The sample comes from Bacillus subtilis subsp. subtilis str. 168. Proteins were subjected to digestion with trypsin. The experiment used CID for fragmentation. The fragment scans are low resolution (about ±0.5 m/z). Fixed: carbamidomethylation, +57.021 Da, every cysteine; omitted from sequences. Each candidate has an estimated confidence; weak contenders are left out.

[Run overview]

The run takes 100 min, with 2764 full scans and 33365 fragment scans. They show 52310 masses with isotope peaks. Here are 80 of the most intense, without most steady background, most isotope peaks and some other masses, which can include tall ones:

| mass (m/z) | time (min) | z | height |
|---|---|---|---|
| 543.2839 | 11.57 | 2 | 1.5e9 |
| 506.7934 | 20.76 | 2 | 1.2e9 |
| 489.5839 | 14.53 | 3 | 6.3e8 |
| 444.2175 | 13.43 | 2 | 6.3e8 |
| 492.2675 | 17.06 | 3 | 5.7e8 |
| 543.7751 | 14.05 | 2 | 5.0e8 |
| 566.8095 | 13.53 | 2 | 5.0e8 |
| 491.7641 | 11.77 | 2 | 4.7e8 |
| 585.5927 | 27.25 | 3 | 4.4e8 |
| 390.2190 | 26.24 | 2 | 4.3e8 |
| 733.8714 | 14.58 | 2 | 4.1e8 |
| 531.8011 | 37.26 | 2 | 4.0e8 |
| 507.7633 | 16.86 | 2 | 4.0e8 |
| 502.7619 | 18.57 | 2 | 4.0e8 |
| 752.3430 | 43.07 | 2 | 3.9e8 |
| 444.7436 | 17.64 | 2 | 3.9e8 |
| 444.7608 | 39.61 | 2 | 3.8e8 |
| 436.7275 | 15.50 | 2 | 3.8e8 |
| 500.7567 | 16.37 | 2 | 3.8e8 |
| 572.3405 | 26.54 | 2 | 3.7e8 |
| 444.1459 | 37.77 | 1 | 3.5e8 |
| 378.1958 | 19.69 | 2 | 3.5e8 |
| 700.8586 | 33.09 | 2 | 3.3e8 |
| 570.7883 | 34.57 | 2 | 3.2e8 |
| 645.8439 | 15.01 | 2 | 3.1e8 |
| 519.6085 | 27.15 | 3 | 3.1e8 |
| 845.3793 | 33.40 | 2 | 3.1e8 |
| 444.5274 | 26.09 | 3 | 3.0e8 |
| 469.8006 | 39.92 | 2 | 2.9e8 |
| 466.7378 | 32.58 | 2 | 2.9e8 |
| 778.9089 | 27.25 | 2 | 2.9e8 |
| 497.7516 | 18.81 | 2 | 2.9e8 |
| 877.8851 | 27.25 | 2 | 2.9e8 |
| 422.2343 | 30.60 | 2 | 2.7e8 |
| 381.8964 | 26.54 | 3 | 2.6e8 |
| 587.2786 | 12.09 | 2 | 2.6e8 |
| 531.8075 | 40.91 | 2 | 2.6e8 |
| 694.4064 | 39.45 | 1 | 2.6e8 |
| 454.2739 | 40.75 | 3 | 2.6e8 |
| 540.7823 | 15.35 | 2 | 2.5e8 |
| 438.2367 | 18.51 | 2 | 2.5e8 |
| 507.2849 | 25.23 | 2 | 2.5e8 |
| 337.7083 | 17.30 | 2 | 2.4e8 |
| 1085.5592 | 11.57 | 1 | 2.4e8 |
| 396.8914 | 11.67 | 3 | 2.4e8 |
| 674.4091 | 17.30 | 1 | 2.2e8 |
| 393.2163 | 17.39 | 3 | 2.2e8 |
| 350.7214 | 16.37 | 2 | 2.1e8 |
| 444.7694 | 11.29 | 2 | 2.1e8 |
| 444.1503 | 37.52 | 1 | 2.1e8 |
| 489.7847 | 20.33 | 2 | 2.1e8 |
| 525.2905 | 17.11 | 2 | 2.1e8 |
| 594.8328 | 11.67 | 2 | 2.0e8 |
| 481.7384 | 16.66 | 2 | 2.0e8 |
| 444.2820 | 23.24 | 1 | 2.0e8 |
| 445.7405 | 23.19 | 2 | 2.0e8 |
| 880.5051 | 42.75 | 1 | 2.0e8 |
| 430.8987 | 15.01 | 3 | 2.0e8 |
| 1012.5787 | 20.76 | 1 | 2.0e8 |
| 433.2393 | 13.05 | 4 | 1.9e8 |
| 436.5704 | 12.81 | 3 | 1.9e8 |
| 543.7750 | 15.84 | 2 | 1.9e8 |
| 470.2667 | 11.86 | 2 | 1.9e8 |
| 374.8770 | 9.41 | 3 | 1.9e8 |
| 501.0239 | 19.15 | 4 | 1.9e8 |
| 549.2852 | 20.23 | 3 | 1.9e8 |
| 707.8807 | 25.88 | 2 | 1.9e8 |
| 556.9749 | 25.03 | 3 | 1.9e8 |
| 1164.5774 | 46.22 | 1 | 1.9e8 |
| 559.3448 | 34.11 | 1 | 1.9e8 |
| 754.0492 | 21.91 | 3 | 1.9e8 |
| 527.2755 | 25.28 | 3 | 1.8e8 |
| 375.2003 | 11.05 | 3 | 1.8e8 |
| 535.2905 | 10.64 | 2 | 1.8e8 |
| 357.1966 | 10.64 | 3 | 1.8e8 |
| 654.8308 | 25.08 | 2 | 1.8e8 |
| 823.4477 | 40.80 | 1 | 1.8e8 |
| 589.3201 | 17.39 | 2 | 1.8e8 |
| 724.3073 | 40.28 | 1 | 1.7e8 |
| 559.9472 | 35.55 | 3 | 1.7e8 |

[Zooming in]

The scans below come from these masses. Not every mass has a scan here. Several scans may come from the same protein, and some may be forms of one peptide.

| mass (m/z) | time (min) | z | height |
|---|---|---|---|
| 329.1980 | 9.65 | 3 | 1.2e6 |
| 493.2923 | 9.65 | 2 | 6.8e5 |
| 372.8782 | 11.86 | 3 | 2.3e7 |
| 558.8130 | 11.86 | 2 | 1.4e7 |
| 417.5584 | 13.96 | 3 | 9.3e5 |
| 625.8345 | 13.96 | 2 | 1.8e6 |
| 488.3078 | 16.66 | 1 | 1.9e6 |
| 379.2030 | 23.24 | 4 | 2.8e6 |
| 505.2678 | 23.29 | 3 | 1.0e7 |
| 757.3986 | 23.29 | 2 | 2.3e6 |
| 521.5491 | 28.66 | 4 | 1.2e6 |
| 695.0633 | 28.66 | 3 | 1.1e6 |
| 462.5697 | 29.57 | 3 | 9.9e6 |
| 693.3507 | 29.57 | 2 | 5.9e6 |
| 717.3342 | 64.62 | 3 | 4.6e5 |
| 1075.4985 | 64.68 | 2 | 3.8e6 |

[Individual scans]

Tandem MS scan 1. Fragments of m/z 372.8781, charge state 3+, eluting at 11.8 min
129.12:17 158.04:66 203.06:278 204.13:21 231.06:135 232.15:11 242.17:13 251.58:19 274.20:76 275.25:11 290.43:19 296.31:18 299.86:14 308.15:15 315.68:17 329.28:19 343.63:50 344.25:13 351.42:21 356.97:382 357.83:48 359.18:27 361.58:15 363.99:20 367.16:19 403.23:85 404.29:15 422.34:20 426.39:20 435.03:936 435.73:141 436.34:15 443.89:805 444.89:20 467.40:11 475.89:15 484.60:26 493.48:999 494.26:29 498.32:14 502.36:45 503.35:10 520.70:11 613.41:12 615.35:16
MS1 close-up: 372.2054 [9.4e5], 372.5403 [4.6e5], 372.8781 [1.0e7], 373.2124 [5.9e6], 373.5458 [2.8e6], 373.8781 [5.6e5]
Match: MVQQKVEVR
Certainty: secure
Peak identities:
y2	274.20
y3	403.23
y4	502.36
y7(2+)	443.89
y8(2+)	493.48
b2	231.06
b3	359.18
b7(2+)	422.34
y1-NH3	158.04
y7-NH3(2+)	435.73
a2	203.06
y3+i	404.29
y4+i	503.35

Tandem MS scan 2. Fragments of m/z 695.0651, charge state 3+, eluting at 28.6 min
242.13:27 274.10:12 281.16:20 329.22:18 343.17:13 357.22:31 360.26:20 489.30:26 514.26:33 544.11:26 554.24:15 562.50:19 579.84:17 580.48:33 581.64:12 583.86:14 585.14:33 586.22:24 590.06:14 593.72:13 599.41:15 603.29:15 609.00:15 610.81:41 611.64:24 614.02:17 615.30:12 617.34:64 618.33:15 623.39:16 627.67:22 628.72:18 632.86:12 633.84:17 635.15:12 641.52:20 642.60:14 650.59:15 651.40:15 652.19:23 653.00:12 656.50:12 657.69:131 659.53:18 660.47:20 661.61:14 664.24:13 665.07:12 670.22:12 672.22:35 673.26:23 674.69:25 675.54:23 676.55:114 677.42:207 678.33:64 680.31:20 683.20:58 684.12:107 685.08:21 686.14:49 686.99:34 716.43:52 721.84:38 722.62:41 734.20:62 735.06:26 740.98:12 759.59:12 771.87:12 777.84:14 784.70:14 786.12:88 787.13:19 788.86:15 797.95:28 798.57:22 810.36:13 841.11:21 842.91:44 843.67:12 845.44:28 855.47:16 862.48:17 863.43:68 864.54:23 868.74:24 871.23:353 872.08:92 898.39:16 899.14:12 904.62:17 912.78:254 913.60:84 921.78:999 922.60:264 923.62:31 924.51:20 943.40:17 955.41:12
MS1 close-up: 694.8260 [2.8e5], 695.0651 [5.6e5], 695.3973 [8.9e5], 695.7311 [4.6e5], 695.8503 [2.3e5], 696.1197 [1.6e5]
Match: LKTGLQARPAALFVQEANR
Certainty: secure
Peak identities:
y3	360.26
y4	489.30
y5	617.34
y6	716.43
y7	863.43
y14(2+)	786.12
y16(2+)	871.23
y17(2+)	921.78
y18(3+)	657.69
b2	242.13
b8	868.74
b14(2+)	734.20
y7-H2O	845.44
y12-H2O(2+)	677.42
y17-H2O(2+)	912.78
y5+i	618.33
y7+i	864.54

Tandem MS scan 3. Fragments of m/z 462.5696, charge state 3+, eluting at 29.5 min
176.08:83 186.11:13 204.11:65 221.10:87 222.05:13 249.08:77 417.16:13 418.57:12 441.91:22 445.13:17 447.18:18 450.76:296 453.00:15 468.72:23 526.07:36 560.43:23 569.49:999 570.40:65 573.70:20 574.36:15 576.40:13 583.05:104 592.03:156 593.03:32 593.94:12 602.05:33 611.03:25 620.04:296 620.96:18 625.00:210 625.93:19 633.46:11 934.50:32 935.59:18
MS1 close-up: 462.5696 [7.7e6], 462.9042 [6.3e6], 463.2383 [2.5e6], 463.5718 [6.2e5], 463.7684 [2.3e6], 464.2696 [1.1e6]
Match: FTSDVFLEKDGK
Certainty: secure
Peak identities:
y2	204.11
y4	447.18
y8(2+)	468.72
y10(2+)	569.49
y11(2+)	620.04
b2	249.08
b10(2+)	592.03
y10-H2O(2+)	560.43
a2	221.10
b10-H2O(2+) or b10-NH3(2+)	583.05

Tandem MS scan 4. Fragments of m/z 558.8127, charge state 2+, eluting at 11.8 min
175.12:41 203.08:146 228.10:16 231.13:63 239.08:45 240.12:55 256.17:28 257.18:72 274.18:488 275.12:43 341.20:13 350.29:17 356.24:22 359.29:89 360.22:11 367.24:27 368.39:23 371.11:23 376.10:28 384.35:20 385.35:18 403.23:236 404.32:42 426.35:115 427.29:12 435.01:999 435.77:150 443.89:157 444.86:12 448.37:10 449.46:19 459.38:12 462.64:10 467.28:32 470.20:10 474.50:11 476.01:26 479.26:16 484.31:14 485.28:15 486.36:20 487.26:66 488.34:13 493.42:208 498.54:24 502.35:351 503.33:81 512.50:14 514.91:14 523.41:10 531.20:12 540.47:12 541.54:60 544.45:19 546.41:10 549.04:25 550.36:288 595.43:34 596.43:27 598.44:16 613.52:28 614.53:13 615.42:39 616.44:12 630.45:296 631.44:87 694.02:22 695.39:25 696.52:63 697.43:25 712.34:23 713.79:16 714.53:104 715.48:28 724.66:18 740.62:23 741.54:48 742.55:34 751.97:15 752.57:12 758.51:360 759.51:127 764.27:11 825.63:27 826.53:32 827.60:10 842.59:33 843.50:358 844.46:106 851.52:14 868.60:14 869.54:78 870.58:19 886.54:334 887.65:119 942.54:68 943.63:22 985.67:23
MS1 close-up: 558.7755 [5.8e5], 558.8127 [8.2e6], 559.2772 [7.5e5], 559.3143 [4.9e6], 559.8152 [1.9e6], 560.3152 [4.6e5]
The same neutral mass as scan 1, in a different charge state and at about the same time. Recurring here: scan 1's b2, b3, y2, y3, y4, y7(2+) and y8(2+).
Match: MVQQKVEVR
Certainty: secure
Peak identities:
y1	175.12
y2	274.18
y3	403.23
y4	502.35
y5	630.45
y6	758.51
y7	886.54
y7(2+)	443.89
y8	985.67
y8(2+)	493.42
b2	231.13
b3	359.29
b4	487.26
b5	615.42
b6	714.53
b7	843.50
b8	942.54
y2-H2O	256.17
y2-NH3	257.18
y6-NH3	741.54
y7-NH3	869.54
y7-H2O(2+)	435.01
b6-H2O	696.52
b7-NH3	826.53
a2	203.08
b3+i	360.22
y3+i	404.32
b4+i	488.34
y4+i	503.33
b5+i	616.44
y5+i	631.44
b6+i	715.48
y6+i	759.51
b7-NH3+i	827.60
b7+i	844.46
y7-NH3+i	870.58
y7+i	887.65
b8+i	943.63

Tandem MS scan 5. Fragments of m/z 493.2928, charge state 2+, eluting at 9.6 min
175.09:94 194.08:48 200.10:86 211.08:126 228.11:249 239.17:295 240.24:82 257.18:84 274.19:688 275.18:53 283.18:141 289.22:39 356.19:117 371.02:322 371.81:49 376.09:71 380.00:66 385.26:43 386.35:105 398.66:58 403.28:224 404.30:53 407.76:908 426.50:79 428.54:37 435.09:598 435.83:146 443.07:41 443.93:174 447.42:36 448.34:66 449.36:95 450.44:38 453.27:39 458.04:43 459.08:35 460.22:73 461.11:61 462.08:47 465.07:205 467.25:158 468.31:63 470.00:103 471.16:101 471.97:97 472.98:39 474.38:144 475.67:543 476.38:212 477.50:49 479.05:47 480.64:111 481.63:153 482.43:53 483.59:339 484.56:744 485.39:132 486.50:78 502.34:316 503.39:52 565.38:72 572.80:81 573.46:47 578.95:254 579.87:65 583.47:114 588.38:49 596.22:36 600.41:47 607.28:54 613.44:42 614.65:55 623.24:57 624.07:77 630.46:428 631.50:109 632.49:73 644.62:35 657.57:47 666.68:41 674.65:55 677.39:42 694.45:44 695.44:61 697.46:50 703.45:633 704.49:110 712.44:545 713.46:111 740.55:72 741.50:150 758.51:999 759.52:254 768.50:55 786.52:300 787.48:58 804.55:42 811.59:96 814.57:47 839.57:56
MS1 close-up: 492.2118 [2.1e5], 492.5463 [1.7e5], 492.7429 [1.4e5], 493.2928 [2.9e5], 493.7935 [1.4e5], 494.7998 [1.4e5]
Relative to scan 4, this peptide measures about 131.04 Da lighter. Recurring here: that scan's y1, y2, y3, y4, y5, y6 and y7(2+). Shifted by that mass: that scan's b3 to 228.11 (b2 here), b4 to 356.19 (b3 here), b6 to 583.47 (b5 here), b7 to 712.44 (b6 here), b8 to 811.59 (b7 here).
Match: VQQKVEVR
Certainty: secure
Peak identities:
y1	175.09
y2	274.19
y3	403.28
y4	502.34
y5	630.46
y6	758.51
y7(2+)	443.93
b2	228.11
b3	356.19
b5	583.47
b6	712.44
b7	811.59
y2-NH3	257.18
y3-H2O	385.26
y5-NH3	613.44
y6-H2O	740.55
y6-NH3	741.50
b2-NH3	211.08
b4-NH3	467.25
b5-H2O	565.38
b6-H2O	694.45
b6-NH3	695.44
a2	200.10
prec-H2O(2+)	484.56
y3+i	404.30
b4-NH3+i	468.31
y4+i	503.39
y5+i	631.50
b6+i	713.46
y6+i	759.52

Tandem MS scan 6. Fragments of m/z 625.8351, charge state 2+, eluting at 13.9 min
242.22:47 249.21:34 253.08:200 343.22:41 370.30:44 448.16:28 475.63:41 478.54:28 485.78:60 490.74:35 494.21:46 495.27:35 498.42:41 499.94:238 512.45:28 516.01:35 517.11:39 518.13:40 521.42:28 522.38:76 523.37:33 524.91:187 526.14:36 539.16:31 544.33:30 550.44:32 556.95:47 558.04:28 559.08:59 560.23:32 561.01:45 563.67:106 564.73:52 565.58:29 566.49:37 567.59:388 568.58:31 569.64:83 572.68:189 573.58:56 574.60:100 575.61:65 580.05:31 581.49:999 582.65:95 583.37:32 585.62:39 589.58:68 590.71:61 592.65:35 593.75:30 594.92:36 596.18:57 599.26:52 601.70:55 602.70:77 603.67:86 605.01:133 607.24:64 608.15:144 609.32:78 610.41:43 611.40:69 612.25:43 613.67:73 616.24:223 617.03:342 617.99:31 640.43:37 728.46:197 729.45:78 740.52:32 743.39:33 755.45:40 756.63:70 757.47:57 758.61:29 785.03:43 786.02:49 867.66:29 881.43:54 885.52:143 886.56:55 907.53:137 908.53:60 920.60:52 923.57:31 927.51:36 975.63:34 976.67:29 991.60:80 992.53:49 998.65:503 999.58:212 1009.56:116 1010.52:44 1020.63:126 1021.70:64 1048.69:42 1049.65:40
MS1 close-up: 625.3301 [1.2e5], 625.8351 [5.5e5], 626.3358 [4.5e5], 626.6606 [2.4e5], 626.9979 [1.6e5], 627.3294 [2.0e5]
Match: LKQKEEEIYA
Certainty: probable
Peak identities:
y2	253.08
y7	881.43
y8	1009.56
y9(2+)	569.64
b2	242.22
b3	370.30
b4	498.42
b7	885.52
b8	998.65
b8(2+)	499.94
b9(2+)	581.49
y8-H2O	991.60
a6	728.46
prec-H2O(2+)	617.03
b7+i	886.56
b8+i	999.58
y8+i	1010.52

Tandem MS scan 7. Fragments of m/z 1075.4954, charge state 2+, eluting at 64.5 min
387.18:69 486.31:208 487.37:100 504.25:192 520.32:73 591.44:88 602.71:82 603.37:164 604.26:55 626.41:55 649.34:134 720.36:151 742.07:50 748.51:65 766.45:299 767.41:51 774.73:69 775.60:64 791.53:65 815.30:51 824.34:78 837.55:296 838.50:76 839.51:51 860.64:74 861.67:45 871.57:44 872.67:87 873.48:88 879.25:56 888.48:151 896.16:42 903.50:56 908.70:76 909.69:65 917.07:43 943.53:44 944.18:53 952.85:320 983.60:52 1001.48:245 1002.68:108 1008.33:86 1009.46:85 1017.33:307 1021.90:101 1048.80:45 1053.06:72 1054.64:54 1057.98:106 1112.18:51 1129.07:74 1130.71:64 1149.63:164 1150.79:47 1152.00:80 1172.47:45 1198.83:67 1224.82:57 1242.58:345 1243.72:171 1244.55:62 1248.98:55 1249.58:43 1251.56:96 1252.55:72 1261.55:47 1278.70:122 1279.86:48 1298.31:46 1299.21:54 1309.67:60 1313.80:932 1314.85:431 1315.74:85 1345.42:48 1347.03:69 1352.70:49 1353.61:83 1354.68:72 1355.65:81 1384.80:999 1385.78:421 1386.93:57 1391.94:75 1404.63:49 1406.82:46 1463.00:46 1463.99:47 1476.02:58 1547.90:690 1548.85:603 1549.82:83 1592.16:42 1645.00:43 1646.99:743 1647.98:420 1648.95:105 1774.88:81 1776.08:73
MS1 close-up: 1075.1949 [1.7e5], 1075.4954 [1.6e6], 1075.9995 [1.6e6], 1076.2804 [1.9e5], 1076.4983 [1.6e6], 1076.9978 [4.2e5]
Match: GEDEQEALEKLAAYVQEEV
Certainty: secure
Peak identities:
y4	504.25
y5	603.37
y6	766.45
y7	837.55
y8	908.70
y10	1149.63
y11	1278.70
y12	1391.94
y13	1463.00
y15(2+)	860.64
b8	872.67
b9	1001.48
b11	1242.58
b12	1313.80
b13	1384.80
b14	1547.90
b15	1646.99
b16	1774.88
b17(2+)	952.85
b18(2+)	1017.33
y4-H2O	486.31
y6-H2O	748.51
b9-H2O	983.60
y5+i	604.26
y6+i	767.41
y7+i	838.50
b9+i	1002.68
y10+i	1150.79
b11+i	1243.72
y11+i	1279.86
b12+i	1314.85
b13+i	1385.78
y13+i	1463.99
b14+i	1548.85
b15+i	1647.98
b16+i	1776.08

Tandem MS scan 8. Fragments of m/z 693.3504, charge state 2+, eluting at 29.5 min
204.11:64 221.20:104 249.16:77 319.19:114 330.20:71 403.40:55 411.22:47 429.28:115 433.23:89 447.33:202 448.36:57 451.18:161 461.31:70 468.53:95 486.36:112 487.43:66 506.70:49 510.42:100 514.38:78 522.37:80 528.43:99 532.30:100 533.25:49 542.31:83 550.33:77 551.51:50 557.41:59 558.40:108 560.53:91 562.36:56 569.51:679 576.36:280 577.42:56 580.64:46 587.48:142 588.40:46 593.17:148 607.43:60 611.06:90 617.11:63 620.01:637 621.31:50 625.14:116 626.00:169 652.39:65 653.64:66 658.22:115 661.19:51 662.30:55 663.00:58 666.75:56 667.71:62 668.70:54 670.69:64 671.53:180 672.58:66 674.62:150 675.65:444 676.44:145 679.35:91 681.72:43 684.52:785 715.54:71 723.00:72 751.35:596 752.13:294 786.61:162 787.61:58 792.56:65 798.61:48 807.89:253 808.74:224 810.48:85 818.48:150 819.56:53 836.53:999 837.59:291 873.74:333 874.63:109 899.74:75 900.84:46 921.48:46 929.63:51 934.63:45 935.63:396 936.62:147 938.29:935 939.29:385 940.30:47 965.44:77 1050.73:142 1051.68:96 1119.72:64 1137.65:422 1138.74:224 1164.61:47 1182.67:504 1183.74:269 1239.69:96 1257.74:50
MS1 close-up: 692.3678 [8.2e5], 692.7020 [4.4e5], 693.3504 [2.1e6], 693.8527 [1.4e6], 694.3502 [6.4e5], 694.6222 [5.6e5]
The same neutral mass as scan 3, in a different charge state and at about the same time. Recurring here: scan 3's b2, y2, y4, y8(2+), y10(2+) and y11(2+).
Match: FTSDVFLEKDGK
Certainty: secure
Peak identities:
y2	204.11
y3	319.19
y4	447.33
y5	576.36
y7	836.53
y8	935.63
y8(2+)	468.53
y9	1050.73
y10	1137.65
y10(2+)	569.51
y11(2+)	620.01
b2	249.16
b4	451.18
b5	550.33
b7	810.48
b10	1182.67
b11	1239.69
y4-H2O	429.28
y5-H2O	558.40
y7-H2O	818.48
y10-H2O	1119.72
y10-H2O(2+)	560.53
b4-H2O	433.23
b5-H2O	532.30
b6-H2O	679.35
b8-H2O	921.48
b10-H2O	1164.61
a2	221.20
a5	522.37
prec-H2O(2+)	684.52
y4+i	448.36
y5+i	577.42
y7+i	837.59
y8+i	936.62
y9+i	1051.68
y10+i	1138.74
b10+i	1183.74

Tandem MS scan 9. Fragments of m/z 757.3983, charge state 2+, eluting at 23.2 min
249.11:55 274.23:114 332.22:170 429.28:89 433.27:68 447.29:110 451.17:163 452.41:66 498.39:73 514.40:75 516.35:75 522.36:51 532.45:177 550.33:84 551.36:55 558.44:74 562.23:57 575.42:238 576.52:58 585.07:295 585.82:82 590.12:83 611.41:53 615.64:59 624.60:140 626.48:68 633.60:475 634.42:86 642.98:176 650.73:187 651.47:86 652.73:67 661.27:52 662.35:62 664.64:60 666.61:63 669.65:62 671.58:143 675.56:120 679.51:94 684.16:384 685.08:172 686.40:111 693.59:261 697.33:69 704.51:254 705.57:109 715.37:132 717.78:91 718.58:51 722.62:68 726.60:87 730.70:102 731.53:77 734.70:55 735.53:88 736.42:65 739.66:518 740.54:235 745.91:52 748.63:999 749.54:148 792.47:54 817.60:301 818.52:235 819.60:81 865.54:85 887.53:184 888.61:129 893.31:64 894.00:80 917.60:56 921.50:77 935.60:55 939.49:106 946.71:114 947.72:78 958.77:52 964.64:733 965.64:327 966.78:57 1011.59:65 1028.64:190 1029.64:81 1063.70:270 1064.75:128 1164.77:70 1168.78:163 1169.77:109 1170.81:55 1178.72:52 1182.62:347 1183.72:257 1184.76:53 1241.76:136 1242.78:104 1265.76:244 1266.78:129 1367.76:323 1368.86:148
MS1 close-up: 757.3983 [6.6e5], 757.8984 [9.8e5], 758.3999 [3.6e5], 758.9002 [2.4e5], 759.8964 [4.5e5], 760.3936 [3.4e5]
Against scan 3, this peptide measures about 128.10 Da heavier. Shared peaks include scan 3's b2. Shifted by that mass, divided by the ion's charge: that scan's y2 to 332.22 (y3 here), y4 to 575.42 (y5 here), y10(2+) to 633.60 (y11(2+) here), y11(2+) to 684.16 (y12(2+) here).
Match: FTSDVFLEKDGKK
Certainty: secure
Peak identities:
y3	332.22
y4	447.29
y5	575.42
y6	704.51
y7	817.60
y8	964.64
y9	1063.70
y10	1178.72
y10(2+)	590.12
y11	1265.76
y11(2+)	633.60
y12(2+)	684.16
b2	249.11
b4	451.17
b5	550.33
b6	697.33
b8	939.49
b10	1182.62
b12	1367.76
y4-H2O	429.28
y5-NH3	558.44
b4-H2O	433.27
b7-H2O	792.47
b8-H2O	921.50
b10-H2O	1164.77
a5	522.36
y9(2+) or b5-H2O	532.45
prec-H2O(2+)	748.63
y5+i	576.52
y6+i	705.57
y8+i	965.64
y9+i	1064.75
b10+i	1183.72
y11+i	1266.78
b12+i	1368.86

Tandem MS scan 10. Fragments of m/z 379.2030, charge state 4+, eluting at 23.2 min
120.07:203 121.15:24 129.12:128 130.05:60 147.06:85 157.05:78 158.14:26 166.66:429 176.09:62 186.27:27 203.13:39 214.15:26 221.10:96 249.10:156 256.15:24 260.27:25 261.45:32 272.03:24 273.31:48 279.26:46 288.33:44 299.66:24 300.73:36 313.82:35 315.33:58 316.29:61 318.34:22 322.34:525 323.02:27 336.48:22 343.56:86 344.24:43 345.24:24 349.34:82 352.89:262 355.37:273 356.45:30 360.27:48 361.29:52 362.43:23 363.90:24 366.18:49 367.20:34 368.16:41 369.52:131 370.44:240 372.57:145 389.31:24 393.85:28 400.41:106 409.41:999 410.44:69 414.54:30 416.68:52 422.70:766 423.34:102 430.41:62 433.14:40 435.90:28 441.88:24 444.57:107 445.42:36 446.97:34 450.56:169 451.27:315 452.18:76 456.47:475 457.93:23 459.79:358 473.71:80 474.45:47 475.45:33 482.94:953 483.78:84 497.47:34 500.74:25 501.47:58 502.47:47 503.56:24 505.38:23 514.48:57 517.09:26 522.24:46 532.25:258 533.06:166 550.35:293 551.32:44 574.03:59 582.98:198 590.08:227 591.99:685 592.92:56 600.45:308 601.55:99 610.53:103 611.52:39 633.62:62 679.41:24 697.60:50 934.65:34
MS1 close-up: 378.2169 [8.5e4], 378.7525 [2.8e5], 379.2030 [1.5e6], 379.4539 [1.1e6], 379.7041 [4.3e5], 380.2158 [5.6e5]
Same neutral mass as scan 9, at another charge and at about the same time. Shared peaks include that scan's b2, b4, b5 and y10(2+).
Match: FTSDVFLEKDGKK
Certainty: secure
Peak identities:
y1	147.06
y3(2+)	166.66
y6(2+)	352.89
y7(2+)	409.41
y8(2+)	482.94
y8(3+)	322.34
y9(3+)	355.37
y10(2+)	590.08
y11(3+)	422.70
y12(3+)	456.47
b2	249.10
b4	451.27
b5	550.35
b6(2+)	349.34
b10(2+)	591.99
y1-H2O	129.12
y7-H2O(2+)	400.41
b10-H2O(2+)	582.98
a2	221.10
b5-H2O or y9(2+)	532.25
imm(F)	120.07
b4+i	452.18
b5+i	551.32

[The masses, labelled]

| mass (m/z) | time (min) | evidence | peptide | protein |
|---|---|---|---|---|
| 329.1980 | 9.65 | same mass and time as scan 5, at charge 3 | VQQKVEVR | crh |
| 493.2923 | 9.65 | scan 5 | VQQKVEVR | crh |
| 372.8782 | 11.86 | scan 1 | MVQQKVEVR | crh |
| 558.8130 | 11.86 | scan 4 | MVQQKVEVR | crh |
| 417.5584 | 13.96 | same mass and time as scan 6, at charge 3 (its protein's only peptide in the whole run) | LKQKEEEIYA | trpD (rests on one peptide) |
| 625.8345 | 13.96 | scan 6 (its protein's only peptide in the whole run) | LKQKEEEIYA | trpD (rests on one peptide) |
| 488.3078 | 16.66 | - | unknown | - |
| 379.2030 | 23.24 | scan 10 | FTSDVFLEKDGKK | crh |
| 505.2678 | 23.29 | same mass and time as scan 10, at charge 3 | FTSDVFLEKDGKK | crh |
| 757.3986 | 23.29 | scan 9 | FTSDVFLEKDGKK | crh |
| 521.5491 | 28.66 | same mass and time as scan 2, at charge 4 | LKTGLQARPAALFVQEANR | crh |
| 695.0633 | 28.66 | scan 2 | LKTGLQARPAALFVQEANR | crh |
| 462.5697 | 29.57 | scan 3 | FTSDVFLEKDGK | crh |
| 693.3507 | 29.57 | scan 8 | FTSDVFLEKDGK | crh |
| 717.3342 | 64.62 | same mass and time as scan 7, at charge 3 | GEDEQEALEKLAAYVQEEV | crh |
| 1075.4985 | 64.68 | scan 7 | GEDEQEALEKLAAYVQEEV | crh |

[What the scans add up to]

- Scans 1, 2, 3, 4, 5, 7, 8, 9 and 10: 6 peptides of HPr-like protein Crh (crh, O06976). These scans cover residues 1-41 and 67-85 of its 85 residues.